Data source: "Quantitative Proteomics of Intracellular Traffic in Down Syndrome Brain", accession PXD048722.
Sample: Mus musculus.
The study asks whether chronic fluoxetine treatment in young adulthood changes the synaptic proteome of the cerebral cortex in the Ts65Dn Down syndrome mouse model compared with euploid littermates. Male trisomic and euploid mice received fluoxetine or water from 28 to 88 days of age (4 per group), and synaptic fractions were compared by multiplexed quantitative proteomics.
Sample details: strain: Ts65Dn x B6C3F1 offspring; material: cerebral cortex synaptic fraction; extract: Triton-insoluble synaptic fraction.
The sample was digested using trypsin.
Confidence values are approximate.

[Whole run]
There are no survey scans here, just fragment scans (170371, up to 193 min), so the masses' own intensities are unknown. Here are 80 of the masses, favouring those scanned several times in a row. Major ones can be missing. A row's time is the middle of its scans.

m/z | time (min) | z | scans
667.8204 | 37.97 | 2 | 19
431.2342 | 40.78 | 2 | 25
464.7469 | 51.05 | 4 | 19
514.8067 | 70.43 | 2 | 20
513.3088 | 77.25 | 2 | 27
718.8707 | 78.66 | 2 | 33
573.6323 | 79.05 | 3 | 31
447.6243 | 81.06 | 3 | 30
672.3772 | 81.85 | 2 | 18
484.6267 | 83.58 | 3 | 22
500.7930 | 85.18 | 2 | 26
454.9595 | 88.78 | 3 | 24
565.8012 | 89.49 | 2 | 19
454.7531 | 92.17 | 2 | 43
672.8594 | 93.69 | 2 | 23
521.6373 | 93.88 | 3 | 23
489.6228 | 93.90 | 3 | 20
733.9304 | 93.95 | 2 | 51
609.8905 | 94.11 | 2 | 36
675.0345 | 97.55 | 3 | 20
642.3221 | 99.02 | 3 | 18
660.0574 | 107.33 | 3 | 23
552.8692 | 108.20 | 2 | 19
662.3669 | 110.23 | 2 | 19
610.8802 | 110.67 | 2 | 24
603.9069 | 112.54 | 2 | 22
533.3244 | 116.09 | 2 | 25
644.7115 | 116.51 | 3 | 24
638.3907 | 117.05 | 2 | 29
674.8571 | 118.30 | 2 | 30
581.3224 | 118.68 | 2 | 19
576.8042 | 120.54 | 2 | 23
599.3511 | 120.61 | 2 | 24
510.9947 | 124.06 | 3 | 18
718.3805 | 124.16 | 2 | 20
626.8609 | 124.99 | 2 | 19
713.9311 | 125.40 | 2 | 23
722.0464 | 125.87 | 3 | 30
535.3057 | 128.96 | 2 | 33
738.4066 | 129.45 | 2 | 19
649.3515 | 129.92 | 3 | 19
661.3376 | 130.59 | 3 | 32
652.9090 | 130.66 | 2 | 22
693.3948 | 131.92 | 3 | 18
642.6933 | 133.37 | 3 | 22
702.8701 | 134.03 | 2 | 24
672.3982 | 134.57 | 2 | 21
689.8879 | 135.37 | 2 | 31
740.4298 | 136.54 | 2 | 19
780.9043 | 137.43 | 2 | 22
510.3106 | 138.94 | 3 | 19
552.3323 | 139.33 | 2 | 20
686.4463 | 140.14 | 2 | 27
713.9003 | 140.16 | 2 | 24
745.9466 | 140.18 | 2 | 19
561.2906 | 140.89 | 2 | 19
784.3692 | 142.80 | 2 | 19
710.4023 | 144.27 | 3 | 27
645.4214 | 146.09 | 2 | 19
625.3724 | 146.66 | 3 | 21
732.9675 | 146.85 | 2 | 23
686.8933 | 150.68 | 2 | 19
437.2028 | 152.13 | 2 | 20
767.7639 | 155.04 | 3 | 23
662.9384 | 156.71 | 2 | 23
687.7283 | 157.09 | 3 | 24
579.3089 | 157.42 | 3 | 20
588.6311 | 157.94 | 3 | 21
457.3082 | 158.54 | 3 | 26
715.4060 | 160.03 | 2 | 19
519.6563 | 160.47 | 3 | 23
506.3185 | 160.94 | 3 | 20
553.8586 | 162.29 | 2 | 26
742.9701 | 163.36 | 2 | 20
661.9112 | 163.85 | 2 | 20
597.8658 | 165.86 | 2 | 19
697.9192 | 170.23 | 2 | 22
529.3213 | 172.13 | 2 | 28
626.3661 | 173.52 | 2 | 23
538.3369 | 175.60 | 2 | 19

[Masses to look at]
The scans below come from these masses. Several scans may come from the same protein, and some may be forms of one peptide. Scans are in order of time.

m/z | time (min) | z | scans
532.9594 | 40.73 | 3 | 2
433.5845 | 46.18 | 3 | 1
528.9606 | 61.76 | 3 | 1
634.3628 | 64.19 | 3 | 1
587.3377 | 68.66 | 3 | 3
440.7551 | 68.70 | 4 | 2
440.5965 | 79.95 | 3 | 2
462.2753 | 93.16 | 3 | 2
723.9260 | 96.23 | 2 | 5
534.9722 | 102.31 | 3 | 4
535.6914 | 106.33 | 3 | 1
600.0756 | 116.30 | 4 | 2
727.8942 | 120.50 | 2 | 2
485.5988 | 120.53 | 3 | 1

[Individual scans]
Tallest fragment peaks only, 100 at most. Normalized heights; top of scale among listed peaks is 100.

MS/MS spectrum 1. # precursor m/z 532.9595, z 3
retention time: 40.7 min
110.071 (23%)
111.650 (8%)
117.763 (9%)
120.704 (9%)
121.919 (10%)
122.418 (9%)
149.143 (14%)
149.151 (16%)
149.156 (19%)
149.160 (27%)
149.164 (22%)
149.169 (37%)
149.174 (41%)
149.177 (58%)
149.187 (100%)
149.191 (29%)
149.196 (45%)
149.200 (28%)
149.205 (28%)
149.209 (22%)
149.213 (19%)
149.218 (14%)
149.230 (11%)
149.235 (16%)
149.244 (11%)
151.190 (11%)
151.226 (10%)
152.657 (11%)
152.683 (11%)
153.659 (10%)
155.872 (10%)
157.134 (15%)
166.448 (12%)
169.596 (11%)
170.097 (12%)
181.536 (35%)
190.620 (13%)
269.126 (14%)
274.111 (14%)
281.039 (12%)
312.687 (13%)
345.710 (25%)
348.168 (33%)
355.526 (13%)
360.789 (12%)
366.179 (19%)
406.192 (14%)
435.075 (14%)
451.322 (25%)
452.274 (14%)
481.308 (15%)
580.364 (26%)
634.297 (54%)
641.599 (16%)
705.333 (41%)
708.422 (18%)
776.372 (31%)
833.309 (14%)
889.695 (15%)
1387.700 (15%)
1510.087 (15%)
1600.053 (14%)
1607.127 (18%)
Ions assigned: 451.322 -> y1 +K[TMTpro] | 580.364 -> y2 +E | 708.422 -> y3 +Q | 366.179 -> b3 +HVE | 634.297 -> b6 +PGN | 705.333 -> b7 +A | 776.372 -> b8 +A | 345.710 -> y3-H2O(2+) | 348.168 -> b3-H2O | 269.126 -> internal-PGN | 110.071 -> immonium H
Peptide: HVEPGNAAIQEK[TMTpro]
Confidence: 0.99
Close rivals: -
Source protein: Hydroxyacylglutathione hydrolase, mitochondrial (Hagh, Q99KB8)

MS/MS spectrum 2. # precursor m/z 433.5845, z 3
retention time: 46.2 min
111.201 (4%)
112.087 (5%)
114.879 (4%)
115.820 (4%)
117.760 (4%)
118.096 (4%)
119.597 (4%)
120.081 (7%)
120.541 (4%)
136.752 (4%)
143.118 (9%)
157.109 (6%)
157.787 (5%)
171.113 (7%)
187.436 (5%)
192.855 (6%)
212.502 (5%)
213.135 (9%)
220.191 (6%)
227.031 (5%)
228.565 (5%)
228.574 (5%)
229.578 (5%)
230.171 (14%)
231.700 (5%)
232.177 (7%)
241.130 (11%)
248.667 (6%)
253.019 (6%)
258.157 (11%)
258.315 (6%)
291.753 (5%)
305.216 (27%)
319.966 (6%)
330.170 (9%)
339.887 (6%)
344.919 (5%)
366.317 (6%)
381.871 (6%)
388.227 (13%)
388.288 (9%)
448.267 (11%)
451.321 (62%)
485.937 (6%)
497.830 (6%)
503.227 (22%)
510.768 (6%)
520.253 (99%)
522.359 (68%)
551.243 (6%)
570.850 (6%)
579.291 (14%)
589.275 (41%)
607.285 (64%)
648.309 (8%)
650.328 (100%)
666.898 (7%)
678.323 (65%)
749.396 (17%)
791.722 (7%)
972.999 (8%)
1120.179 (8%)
Ions assigned: 451.321 -> y1 +K[TMTpro] | 522.359 -> y2 +A | 258.157 -> b2 +RT | 520.253 -> b4 +FD | 607.285 -> b5 +S | 678.323 -> b6 +A | 241.130 -> b2-NH3 | 503.227 -> b4-NH3 | 589.275 -> b5-H2O | 579.291 -> a5 | 650.328 -> a6 | 143.118 -> internal-AV-CO | 171.113 -> internal-AV | 112.087 -> immonium R-NH3 | 120.081 -> immonium F | 305.216 -> tag ion
Peptide: RTFDSAVAK[TMTpro]
Confidence: 0.99
Close rivals: -
Source protein: MICOS complex subunit Mic60 (Immt, Q8CAQ8)

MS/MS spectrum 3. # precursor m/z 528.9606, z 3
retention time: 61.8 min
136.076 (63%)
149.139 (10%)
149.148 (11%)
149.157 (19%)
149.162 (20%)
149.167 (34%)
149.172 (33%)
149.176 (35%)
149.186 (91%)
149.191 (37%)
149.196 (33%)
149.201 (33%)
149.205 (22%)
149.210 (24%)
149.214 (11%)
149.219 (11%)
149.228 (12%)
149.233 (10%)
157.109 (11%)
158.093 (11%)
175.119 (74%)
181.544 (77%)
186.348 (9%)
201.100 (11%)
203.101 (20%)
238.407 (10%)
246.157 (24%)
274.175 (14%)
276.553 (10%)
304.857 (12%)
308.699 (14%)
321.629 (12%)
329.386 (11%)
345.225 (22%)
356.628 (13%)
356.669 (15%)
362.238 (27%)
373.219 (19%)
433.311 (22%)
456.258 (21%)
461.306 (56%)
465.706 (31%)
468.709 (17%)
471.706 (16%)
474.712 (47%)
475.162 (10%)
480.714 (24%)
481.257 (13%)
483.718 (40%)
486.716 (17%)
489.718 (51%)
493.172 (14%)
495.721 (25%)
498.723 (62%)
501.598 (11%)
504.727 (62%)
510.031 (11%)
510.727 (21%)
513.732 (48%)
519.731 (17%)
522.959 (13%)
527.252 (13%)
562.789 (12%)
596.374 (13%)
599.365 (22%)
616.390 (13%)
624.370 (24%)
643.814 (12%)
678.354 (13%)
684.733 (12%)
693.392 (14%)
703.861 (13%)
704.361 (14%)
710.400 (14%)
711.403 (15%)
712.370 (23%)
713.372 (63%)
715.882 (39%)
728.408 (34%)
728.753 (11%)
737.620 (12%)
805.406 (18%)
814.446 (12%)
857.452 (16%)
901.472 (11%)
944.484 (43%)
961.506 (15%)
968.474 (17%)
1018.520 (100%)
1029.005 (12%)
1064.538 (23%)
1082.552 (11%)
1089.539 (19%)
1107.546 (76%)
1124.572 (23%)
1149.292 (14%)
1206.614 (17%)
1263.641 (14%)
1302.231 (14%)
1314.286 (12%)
Ions assigned: 175.119 -> y1 +R | 246.157 -> y2 +A | 616.390 -> y5 +TLR | 308.699 -> y5(2+) | 373.219 -> y6(2+) +E | 961.506 -> y8 +SE | 481.257 -> y8(2+) | 1124.572 -> y9 +Y | 562.789 -> y9(2+) | 362.238 -> b1 +[TMTpro]-G | 461.306 -> b2 +V | 624.370 -> b3 +Y | 711.403 -> b4 +S | 157.109 -> y1-H2O | 158.093 -> y1-NH3 | 599.365 -> y5-NH3 | 728.408 -> y6-NH3 | 857.452 -> y7-NH3 | 944.484 -> y8-NH3 | 1107.546 -> y9-NH3 | 1206.614 -> y10-NH3 | 693.392 -> b4-H2O | 433.311 -> a2 | 596.374 -> a3 | 522.959 -> prec-H2O(3+) | 136.076 -> immonium Y
Peptide: [TMTpro]-GVYSEETLRAR
Confidence: 0.99
Close rivals: -
Source protein: MICOS complex subunit Mic60 (Immt, Q8CAQ8)

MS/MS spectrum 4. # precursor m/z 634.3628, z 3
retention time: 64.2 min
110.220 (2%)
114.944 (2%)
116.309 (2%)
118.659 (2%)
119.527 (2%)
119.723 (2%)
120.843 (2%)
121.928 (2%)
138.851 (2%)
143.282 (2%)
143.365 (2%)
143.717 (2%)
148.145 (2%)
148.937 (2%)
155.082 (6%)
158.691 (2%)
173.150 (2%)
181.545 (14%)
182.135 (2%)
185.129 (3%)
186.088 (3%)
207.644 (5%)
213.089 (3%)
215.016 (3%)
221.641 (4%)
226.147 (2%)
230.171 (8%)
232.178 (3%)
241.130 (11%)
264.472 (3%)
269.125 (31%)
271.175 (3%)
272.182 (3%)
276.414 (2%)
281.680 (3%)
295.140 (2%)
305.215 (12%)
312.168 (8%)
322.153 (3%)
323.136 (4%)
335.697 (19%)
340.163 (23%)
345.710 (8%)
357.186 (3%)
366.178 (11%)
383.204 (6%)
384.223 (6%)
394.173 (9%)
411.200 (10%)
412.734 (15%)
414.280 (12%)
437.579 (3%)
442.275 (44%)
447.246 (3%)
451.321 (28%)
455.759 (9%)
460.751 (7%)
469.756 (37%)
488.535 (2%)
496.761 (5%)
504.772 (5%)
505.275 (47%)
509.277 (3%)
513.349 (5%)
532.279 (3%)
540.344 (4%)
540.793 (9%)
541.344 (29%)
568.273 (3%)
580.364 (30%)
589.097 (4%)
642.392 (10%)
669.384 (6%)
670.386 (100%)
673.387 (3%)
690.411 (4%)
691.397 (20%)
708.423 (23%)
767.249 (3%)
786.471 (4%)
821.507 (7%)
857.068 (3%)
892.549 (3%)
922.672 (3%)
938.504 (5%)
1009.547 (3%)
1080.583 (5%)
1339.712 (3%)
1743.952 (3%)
Relative to scan 1, the neutral mass is about 304.21 Da heavier. Shared peaks include scan 1's y1, y2 and y3. Moved by the same mass: that scan's b3 to 670.386, b6 to 938.504, b7 to 1009.547, b8 to 1080.583.
Ions assigned: 451.321 -> y1 +K[TMTpro] | 580.364 -> y2 +E | 708.423 -> y3 +Q | 821.507 -> y4 +I | 892.549 -> y5 +A | 442.275 -> b1 +[TMTpro]-H | 221.641 -> b1(2+) | 541.344 -> b2 +V | 271.175 -> b2(2+) | 670.386 -> b3 +E | 335.697 -> b3(2+) | 384.223 -> b4(2+) +P | 412.734 -> b5(2+) +G | 938.504 -> b6 +N | 469.756 -> b6(2+) | 1009.547 -> b7 +A | 505.275 -> b7(2+) | 1080.583 -> b8 +A | 540.793 -> b8(2+) | 281.680 -> y2-H2O(2+) | 690.411 -> y3-H2O | 691.397 -> y3-NH3 | 345.710 -> y3-H2O(2+) | 460.751 -> b6-H2O(2+) | 496.761 -> b7-NH3(2+) | 532.279 -> b8-NH3(2+) | 414.280 -> a1 | 513.349 -> a2 | 642.392 -> a3 | 155.082 -> internal-PG | 185.129 -> internal-AI | 186.088 -> internal-NA | 269.125 -> internal-PGN | 340.163 -> internal-PGNA | 411.200 -> internal-PGNAA | 305.215 -> tag ion
Peptide: [TMTpro]-HVEPGNAAIQEK[TMTpro]
Confidence: 0.99
Close rivals: -
Source protein: Hydroxyacylglutathione hydrolase, mitochondrial (Hagh, Q99KB8)

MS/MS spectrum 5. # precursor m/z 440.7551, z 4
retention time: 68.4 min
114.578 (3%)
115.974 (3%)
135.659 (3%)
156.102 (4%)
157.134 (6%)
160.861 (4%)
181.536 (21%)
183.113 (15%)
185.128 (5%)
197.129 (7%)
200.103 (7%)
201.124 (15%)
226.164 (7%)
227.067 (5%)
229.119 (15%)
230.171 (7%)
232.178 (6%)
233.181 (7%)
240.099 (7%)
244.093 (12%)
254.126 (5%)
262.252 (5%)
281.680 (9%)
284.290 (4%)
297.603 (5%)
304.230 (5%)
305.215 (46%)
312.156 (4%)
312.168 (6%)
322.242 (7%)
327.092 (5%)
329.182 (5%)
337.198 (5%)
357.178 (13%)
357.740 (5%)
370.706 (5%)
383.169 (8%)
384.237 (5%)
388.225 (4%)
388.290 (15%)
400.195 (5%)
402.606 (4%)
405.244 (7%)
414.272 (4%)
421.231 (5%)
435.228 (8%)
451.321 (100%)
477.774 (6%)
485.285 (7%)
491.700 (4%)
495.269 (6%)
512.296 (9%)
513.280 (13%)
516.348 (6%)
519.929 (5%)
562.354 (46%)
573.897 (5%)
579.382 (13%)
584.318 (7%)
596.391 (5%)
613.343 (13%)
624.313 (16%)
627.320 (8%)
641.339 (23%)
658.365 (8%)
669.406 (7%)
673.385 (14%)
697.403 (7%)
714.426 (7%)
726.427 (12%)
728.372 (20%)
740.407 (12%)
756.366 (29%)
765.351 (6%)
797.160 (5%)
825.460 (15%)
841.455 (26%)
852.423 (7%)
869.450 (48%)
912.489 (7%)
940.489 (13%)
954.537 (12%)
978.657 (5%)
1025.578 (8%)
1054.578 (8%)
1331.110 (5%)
Ions assigned: 451.321 -> y1 +K[TMTpro] | 226.164 -> y1(2+) | 579.382 -> y2 +Q | 229.119 -> b2 +ID | 357.178 -> b3 +Q | 740.407 -> b6 +LNR | 370.706 -> b6(2+) | 869.450 -> b7 +E | 435.228 -> b7(2+) | 562.354 -> y2-NH3 | 281.680 -> y2-NH3(2+) | 852.423 -> b7-NH3 | 201.124 -> a2 | 329.182 -> a3 | 841.455 -> a7 | 384.237 -> internal-LNR | 400.195 -> internal-NRE | 512.296 -> internal-QLNR | 513.280 -> internal-LNRE | 305.215 -> tag ion
Peptide: IDQLNRELAQQK[TMTpro]
Confidence: 0.98
Close rivals: -
Source protein: MICOS complex subunit Mic60 (Immt, Q8CAQ8)

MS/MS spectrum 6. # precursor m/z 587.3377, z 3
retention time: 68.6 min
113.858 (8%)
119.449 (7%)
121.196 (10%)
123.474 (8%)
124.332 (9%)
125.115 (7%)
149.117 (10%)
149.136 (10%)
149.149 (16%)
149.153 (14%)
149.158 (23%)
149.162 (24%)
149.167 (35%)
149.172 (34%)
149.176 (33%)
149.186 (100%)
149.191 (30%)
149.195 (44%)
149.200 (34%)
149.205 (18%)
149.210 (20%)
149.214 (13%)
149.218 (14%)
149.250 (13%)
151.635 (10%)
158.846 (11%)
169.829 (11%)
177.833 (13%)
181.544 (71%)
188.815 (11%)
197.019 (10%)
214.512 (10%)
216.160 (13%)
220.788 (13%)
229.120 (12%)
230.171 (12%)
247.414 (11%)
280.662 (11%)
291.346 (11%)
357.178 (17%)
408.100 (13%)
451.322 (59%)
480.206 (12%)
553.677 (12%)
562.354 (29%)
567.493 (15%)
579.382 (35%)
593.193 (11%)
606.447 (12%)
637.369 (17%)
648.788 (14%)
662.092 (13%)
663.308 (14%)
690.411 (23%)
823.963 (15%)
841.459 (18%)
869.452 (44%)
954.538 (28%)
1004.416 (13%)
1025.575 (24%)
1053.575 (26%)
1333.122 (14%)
Same neutral mass as scan 5, in a different charge state and at about the same time. Shared peaks include scan 5's b2, b3, b7, y1 and y2.
Ions assigned: 451.322 -> y1 +K[TMTpro] | 579.382 -> y2 +Q | 823.963 -> y11(2+) | 229.120 -> b2 +ID | 357.178 -> b3 +Q | 869.452 -> b7 | 1053.575 -> b9 +LA | 562.354 -> y2-NH3 | 690.411 -> y3-NH3 | 637.369 -> y8-NH3(2+) | 841.459 -> a7 | 1025.575 -> a9
Peptide: IDQLNRELAQQK[TMTpro]
Confidence: 0.99
Close rivals: -
Source protein: MICOS complex subunit Mic60 (Immt, Q8CAQ8)

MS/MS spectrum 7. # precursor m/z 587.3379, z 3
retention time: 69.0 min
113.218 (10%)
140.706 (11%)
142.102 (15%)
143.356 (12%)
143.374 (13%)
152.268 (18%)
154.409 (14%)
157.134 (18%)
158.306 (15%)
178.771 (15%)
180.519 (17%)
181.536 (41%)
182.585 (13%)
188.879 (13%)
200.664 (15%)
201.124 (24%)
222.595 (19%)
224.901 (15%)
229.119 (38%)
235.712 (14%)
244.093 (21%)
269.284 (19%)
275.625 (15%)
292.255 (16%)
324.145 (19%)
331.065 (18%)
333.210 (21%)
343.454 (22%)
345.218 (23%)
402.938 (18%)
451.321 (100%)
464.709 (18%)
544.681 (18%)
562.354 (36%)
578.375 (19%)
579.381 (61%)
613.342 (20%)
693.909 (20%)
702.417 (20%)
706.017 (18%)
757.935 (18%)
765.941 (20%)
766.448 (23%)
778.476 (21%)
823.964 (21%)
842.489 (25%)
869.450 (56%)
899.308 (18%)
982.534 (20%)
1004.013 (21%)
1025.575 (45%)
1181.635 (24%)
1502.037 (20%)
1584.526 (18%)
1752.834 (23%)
Same neutral mass as scan 5, at another charge. Shared peaks include that scan's b2, b7, y1 and y2.
Ions assigned: 451.321 -> y1 +K[TMTpro] | 579.381 -> y2 +Q | 778.476 -> y4 +AQ | 702.417 -> y9(2+) | 766.448 -> y10(2+) +Q | 823.964 -> y11(2+) +D | 229.119 -> b2 +ID | 869.450 -> b7 | 982.534 -> b8 +L | 1181.635 -> b10 +AQ | 562.354 -> y2-NH3 | 693.909 -> y9-NH3(2+) | 757.935 -> y10-NH3(2+) | 201.124 -> a2
Peptide: IDQLNRELAQQK[TMTpro]
Confidence: 0.99
Close rivals: -
Source protein: MICOS complex subunit Mic60 (Immt, Q8CAQ8)

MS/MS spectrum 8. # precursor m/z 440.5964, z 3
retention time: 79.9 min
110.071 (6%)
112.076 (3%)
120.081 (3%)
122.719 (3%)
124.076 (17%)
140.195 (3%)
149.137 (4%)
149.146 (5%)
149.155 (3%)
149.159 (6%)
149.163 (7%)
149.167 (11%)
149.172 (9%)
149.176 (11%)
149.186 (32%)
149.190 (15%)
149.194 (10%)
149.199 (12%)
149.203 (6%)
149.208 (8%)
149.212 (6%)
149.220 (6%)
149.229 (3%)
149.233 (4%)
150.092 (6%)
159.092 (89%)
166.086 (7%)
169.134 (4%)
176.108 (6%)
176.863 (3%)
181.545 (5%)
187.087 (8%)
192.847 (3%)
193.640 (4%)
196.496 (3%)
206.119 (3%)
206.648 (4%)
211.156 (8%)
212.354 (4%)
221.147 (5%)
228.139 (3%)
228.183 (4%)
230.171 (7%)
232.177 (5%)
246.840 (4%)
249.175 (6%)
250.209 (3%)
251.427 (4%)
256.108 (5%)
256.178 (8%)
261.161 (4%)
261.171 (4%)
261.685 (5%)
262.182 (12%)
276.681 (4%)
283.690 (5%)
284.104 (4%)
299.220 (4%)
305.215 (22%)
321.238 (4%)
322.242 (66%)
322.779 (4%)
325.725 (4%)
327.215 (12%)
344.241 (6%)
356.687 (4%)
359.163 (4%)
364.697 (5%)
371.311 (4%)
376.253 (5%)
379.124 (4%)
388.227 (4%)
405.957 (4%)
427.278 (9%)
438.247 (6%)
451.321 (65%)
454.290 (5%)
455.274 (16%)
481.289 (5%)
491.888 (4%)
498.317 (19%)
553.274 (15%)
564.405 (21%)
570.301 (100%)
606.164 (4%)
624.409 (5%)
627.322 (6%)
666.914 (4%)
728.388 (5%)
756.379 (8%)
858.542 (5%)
Ions assigned: 451.321 -> y1 +K[TMTpro] | 564.405 -> y2 +L | 256.178 -> b2 +RV | 327.215 -> b3 +A | 455.274 -> b4 +Q | 228.139 -> b4(2+) | 570.301 -> b5 +D | 756.379 -> b6 +W | 438.247 -> b4-NH3 | 553.274 -> b5-NH3 | 228.183 -> a2 | 299.220 -> a3 | 427.278 -> a4 | 728.388 -> a6 | 159.092 -> immonium W | 305.215 -> tag ion
Peptide: RVAQDWLK[TMTpro]
Confidence: 0.99
Close rivals: -
Source protein: MICOS complex subunit Mic60 (Immt, Q8CAQ8)

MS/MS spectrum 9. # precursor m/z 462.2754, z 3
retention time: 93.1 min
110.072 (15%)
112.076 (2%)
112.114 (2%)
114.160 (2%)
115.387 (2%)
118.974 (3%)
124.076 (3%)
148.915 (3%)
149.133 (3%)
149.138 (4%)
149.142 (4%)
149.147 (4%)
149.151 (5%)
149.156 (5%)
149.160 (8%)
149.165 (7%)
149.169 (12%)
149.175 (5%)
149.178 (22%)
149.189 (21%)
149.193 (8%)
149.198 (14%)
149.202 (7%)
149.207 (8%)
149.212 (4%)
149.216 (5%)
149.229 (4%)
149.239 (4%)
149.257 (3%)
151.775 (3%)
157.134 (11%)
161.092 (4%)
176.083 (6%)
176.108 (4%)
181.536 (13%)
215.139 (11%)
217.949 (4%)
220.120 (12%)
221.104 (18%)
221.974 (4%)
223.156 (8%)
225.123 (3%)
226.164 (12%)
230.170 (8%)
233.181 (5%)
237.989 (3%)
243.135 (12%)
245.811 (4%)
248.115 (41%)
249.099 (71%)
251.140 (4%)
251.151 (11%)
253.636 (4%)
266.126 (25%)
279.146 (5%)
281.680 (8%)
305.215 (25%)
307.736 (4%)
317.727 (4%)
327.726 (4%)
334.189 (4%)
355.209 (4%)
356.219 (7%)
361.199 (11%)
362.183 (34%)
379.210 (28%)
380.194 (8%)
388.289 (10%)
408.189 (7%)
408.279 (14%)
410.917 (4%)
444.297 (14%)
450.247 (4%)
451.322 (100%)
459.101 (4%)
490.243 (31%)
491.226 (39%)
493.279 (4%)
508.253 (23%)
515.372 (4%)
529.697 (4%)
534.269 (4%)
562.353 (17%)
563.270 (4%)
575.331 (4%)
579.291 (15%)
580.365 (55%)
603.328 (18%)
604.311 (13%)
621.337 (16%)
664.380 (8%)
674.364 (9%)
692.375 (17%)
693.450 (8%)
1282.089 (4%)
Ions assigned: 451.322 -> y1 +K[TMTpro] | 226.164 -> y1(2+) | 580.365 -> y2 +E | 693.450 -> y3 +L | 266.126 -> b2 +QH | 379.210 -> b3 +I | 508.253 -> b4 +E | 621.337 -> b5 +L | 692.375 -> b6 +A | 562.353 -> y2-H2O | 281.680 -> y2-H2O(2+) | 248.115 -> b2-H2O | 249.099 -> b2-NH3 | 361.199 -> b3-H2O | 362.183 -> b3-NH3 | 490.243 -> b4-H2O | 491.226 -> b4-NH3 | 603.328 -> b5-H2O | 604.311 -> b5-NH3 | 674.364 -> b6-H2O | 664.380 -> a6 | 215.139 -> internal-IE-CO | 223.156 -> internal-HI-CO | 225.123 -> internal-IE-H2O | 243.135 -> internal-IE | 251.151 -> internal-HI | 356.219 -> internal-IEL | 380.194 -> internal-HIE | 493.279 -> internal-HIEL | 110.072 -> immonium H | 305.215 -> tag ion
Peptide: QHIELALEK[TMTpro]
Confidence: 0.99
Close rivals: -
Source protein: MICOS complex subunit Mic60 (Immt, Q8CAQ8)

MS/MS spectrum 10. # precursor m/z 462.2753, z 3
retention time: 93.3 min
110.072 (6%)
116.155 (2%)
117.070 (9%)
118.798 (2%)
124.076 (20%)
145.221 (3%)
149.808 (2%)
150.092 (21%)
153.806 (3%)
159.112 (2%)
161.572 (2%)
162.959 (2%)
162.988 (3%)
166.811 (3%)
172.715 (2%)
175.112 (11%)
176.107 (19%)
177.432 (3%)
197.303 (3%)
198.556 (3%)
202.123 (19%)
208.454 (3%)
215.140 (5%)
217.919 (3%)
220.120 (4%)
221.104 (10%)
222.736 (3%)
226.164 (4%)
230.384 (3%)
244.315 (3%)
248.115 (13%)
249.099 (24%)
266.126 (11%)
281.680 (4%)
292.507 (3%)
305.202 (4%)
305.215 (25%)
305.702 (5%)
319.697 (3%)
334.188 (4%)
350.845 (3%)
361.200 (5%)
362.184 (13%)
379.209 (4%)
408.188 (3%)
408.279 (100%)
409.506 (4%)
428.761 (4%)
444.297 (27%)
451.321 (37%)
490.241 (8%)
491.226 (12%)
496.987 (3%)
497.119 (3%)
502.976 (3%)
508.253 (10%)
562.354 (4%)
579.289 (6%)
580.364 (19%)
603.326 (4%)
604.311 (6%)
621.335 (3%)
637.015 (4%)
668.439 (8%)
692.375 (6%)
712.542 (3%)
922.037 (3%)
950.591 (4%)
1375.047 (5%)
Same precursor as scan 9 and at about the same time. Recurring here: that scan's b2, b3, b4, b5, b6, y1, y1(2+) and y2.
Ions assigned: 451.321 -> y1 +K[TMTpro] | 226.164 -> y1(2+) | 580.364 -> y2 +E | 266.126 -> b2 +QH | 379.209 -> b3 +I | 508.253 -> b4 +E | 621.335 -> b5 +L | 692.375 -> b6 +A | 562.354 -> y2-H2O | 281.680 -> y2-H2O(2+) | 248.115 -> b2-H2O | 249.099 -> b2-NH3 | 361.200 -> b3-H2O | 362.184 -> b3-NH3 | 490.241 -> b4-H2O | 491.226 -> b4-NH3 | 603.326 -> b5-H2O | 604.311 -> b5-NH3 | 110.072 -> immonium H | 305.215 -> tag ion
Peptide: QHIELALEK[TMTpro]
Confidence: 0.99
Close rivals: -
Source protein: MICOS complex subunit Mic60 (Immt, Q8CAQ8)

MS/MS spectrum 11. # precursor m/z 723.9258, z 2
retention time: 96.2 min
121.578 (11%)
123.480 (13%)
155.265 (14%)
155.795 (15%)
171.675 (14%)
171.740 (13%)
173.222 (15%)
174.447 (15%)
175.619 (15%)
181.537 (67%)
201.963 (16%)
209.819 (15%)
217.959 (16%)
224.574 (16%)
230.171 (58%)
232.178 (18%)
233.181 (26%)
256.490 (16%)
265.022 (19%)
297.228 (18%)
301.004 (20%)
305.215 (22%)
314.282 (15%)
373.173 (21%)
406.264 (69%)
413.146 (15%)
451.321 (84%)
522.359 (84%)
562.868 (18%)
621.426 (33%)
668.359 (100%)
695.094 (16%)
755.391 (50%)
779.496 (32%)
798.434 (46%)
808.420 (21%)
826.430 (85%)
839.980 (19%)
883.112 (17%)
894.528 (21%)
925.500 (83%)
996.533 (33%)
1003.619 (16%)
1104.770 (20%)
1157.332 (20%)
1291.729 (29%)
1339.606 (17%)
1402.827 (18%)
Against scan 2, the neutral mass is about 148.11 Da heavier. Recurring here: that scan's y1 and y2. Moved by the same mass: that scan's b2 to 406.264 (b1 here), b4 to 668.359 (b3 here), b5 to 755.391 (b4 here), b6 to 826.430 (b5 here).
Ions assigned: 451.321 -> y1 +K[TMTpro] | 522.359 -> y2 +A | 621.426 -> y3 +V | 779.496 -> y5 +SA | 894.528 -> y6 +D | 406.264 -> b1 +[TMTpro]-T | 668.359 -> b3 +FD | 755.391 -> b4 +S | 826.430 -> b5 +A | 925.500 -> b6 +V | 996.533 -> b7 +A | 808.420 -> b5-H2O | 798.434 -> a5 | 373.173 -> internal-DSAV | 305.215 -> tag ion
Peptide: [TMTpro]-TFDSAVAK[TMTpro]
Confidence: 0.99
Close rivals: -
Source protein: MICOS complex subunit Mic60 (Immt, Q8CAQ8)

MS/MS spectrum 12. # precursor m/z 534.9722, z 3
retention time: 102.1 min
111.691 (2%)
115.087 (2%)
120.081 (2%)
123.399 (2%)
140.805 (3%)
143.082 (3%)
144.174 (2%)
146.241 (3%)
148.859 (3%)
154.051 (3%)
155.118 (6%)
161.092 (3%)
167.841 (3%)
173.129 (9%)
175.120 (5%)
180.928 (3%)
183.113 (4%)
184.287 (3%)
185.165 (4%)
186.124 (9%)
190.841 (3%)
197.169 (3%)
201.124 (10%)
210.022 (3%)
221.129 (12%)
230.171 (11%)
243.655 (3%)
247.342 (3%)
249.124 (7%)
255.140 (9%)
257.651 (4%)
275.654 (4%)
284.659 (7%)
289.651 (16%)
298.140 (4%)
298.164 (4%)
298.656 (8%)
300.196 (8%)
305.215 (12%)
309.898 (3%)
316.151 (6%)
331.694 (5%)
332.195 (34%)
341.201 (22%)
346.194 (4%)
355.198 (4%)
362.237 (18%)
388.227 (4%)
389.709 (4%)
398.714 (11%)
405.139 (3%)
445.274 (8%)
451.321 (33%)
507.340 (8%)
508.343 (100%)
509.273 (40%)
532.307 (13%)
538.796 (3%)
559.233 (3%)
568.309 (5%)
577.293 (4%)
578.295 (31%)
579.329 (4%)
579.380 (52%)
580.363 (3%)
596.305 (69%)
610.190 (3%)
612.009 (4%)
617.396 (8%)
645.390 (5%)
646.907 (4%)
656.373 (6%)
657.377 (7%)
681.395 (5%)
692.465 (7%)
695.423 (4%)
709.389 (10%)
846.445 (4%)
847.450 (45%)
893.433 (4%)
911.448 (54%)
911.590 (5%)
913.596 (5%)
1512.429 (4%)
Ions assigned: 451.321 -> y1 +K[TMTpro] | 508.343 -> y2 +G | 579.380 -> y3 +A | 692.465 -> y4 +L | 362.237 -> b1 +[TMTpro]-G | 509.273 -> b2 +M[Oxidation] | 596.305 -> b3 +S | 709.389 -> b4 +I | 911.448 -> b6 +SD | 445.274 -> b2-CH4SO | 532.307 -> b3-CH4SO | 578.295 -> b3-H2O | 645.390 -> b4-CH4SO | 847.450 -> b6-CH4SO | 893.433 -> b6-H2O | 568.309 -> a3 | 681.395 -> a4 | 173.129 -> internal-SI-CO | 183.113 -> internal-SI-H2O | 201.124 -> internal-SI | 298.140 -> internal-ISD-H2O | 316.151 -> internal-ISD | 305.215 -> tag ion
Peptide: [TMTpro]-GM[Oxidation]SISDLAGK[TMTpro]
Confidence: 0.99
Close rivals: -
Source protein: MICOS complex subunit Mic60 (Immt, Q8CAQ8)

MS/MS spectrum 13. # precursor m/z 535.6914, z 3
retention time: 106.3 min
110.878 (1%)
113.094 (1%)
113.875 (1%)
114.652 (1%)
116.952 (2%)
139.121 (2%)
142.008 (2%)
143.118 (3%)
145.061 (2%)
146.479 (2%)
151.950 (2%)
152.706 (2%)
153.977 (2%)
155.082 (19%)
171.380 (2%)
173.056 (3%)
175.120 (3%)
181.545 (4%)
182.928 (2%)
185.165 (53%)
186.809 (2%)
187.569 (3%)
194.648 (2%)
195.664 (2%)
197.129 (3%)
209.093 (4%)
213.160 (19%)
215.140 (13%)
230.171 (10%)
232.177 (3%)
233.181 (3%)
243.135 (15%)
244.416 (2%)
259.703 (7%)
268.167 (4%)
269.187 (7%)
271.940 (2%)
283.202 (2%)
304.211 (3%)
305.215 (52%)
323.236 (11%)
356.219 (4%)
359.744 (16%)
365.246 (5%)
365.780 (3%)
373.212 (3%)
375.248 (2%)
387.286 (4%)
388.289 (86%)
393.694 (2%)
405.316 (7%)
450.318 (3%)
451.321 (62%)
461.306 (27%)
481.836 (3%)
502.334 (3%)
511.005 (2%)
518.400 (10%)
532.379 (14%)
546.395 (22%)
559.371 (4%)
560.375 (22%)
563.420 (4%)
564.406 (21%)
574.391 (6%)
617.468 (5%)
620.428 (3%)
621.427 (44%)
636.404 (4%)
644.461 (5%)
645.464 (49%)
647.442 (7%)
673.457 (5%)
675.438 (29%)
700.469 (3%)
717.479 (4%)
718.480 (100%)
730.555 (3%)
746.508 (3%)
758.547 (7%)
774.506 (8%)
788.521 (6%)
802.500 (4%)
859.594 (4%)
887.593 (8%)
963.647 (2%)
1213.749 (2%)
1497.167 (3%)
Ions assigned: 451.321 -> y1 +K[TMTpro] | 564.406 -> y2 +L | 621.427 -> y3 +G | 718.480 -> y4 +P | 359.744 -> y4(2+) | 213.160 -> b2 +LV | 645.464 -> b3 +K[TMTpro] | 323.236 -> b3(2+) | 758.547 -> b4 +L | 887.593 -> b5 +E | 546.395 -> y2-H2O | 700.469 -> y4-H2O | 185.165 -> a2 | 617.468 -> a3 | 730.555 -> a4 | 859.594 -> a5 | 155.082 -> internal-PG | 215.140 -> internal-LE-CO | 243.135 -> internal-LE | 268.167 -> internal-PGL | 532.379 -> internal-VK[TMTpro] | 675.438 -> internal-K[TMTpro]LE | 774.506 -> internal-VK[TMTpro]LE | 305.215 -> tag ion
Peptide: LVK[TMTpro]LEPGLK[TMTpro]
Confidence: 0.99
Close rivals: -
Source protein: Hydroxyacylglutathione hydrolase, mitochondrial (Hagh, Q99KB8)

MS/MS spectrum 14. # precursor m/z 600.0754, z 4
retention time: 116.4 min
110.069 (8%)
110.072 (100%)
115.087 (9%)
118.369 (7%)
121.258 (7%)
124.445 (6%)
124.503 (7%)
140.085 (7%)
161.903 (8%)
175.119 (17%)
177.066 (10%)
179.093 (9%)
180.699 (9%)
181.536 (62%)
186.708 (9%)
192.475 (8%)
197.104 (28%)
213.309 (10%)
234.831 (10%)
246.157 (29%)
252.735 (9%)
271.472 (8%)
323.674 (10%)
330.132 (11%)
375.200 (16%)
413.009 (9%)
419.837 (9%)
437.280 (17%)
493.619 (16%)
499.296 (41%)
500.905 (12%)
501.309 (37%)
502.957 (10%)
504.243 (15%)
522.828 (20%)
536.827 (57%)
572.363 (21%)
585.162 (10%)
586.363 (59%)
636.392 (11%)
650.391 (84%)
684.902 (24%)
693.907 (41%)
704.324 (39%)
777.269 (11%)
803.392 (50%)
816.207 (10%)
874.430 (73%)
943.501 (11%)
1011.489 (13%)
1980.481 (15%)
Ions assigned: 175.119 -> y1 +R | 246.157 -> y2 +A | 375.200 -> y3 +E | 504.243 -> y4 +E | 704.324 -> y6 +AE | 803.392 -> y7 +V | 874.430 -> y8 +A | 1011.489 -> y9 +H | 437.280 -> b5(2+) | 501.309 -> b6(2+) +Q | 536.827 -> b7(2+) +A | 586.363 -> b8(2+) +V | 650.391 -> b9(2+) +Q | 693.907 -> b10(2+) +S | 684.902 -> b10-H2O(2+) | 330.132 -> internal-AEE | 110.072 -> immonium H
Peptide: [TMTpro]-LRGIEQAVQSHAVAEEEAR
Confidence: 0.99
Close rivals: -
Source protein: MICOS complex subunit Mic60 (Immt, Q8CAQ8)

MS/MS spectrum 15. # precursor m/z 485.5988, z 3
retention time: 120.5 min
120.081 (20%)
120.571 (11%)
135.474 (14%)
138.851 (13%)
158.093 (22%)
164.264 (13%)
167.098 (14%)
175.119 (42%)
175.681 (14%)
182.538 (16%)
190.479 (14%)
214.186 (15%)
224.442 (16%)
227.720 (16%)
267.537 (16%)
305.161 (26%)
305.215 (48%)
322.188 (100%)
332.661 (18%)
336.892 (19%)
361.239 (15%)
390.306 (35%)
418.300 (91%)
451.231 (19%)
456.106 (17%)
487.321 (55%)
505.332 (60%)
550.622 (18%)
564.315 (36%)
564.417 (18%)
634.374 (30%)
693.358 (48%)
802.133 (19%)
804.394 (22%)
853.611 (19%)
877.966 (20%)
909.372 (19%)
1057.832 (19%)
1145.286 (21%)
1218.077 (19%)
Ions assigned: 175.119 -> y1 +R | 322.188 -> y2 +F | 451.231 -> y3 +E | 564.315 -> y4 +L | 693.358 -> y5 +E | 418.300 -> b1 +[TMTpro]-L | 505.332 -> b2 +S | 634.374 -> b3 +E | 158.093 -> y1-NH3 | 305.161 -> y2-NH3 | 804.394 -> y6-NH3 | 487.321 -> b2-H2O | 390.306 -> a1 | 120.081 -> immonium F | 305.215 -> tag ion
Peptide: [TMTpro]-LSEQELEFR
Confidence: 0.99
Close rivals: -
Source protein: MICOS complex subunit Mic60 (Immt, Q8CAQ8)

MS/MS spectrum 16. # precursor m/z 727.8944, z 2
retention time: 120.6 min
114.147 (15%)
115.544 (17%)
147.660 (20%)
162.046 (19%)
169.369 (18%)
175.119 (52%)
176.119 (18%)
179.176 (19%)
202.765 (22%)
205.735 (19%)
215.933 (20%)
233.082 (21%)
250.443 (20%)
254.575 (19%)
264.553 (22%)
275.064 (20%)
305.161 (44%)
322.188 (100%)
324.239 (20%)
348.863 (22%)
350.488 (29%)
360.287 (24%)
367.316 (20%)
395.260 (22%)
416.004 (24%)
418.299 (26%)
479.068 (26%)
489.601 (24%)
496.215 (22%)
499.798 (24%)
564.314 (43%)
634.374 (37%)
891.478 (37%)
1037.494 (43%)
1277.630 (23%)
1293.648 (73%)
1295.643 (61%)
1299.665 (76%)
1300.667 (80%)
The same neutral mass as scan 15, at another charge and at about the same time. The peaks in common include scan 15's b1, b3, y1, y2 and y4.
Ions assigned: 175.119 -> y1 +R | 322.188 -> y2 +F | 564.314 -> y4 +LE | 1037.494 -> y8 | 418.299 -> b1 +[TMTpro]-L | 634.374 -> b3 +SE | 891.478 -> b5 +QE | 305.161 -> y2-NH3
Peptide: [TMTpro]-LSEQELEFR
Confidence: 0.99
Close rivals: -
Source protein: MICOS complex subunit Mic60 (Immt, Q8CAQ8)

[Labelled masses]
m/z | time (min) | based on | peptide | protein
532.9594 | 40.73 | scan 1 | HVEPGNAAIQEK[TMTpro] | Hagh
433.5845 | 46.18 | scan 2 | RTFDSAVAK[TMTpro] | Immt
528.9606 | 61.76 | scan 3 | [TMTpro]-GVYSEETLRAR | Immt
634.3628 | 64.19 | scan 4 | [TMTpro]-HVEPGNAAIQEK[TMTpro] | Hagh
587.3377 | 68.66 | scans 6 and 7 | IDQLNRELAQQK[TMTpro] | Immt
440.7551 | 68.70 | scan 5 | IDQLNRELAQQK[TMTpro] | Immt
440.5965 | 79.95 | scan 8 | RVAQDWLK[TMTpro] | Immt
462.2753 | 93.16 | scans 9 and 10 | QHIELALEK[TMTpro] | Immt
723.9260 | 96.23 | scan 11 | [TMTpro]-TFDSAVAK[TMTpro] | Immt
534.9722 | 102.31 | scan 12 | [TMTpro]-GM[Oxidation]SISDLAGK[TMTpro] | Immt
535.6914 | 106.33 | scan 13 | LVK[TMTpro]LEPGLK[TMTpro] | Hagh
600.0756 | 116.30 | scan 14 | [TMTpro]-LRGIEQAVQSHAVAEEEAR | Immt
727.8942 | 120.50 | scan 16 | [TMTpro]-LSEQELEFR | Immt
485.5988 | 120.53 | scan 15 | [TMTpro]-LSEQELEFR | Immt

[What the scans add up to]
- Scans 1, 4 and 13: 2 peptides of Hydroxyacylglutathione hydrolase, mitochondrial (Hagh, Q99KB8). These scans cover residues 115-123 and 234-245 of its 309 residues.
- Scans 2, 3, 5, 6, 7, 8, 9, 10, 11, 12, 14, 15 and 16: 9 peptides of MICOS complex subunit Mic60 (Immt, Q8CAQ8). These scans cover residues 385-394, 411-422, 427-435, 442-450, 516-524, 545-563, 623-633 and 718-725 of its 757 residues.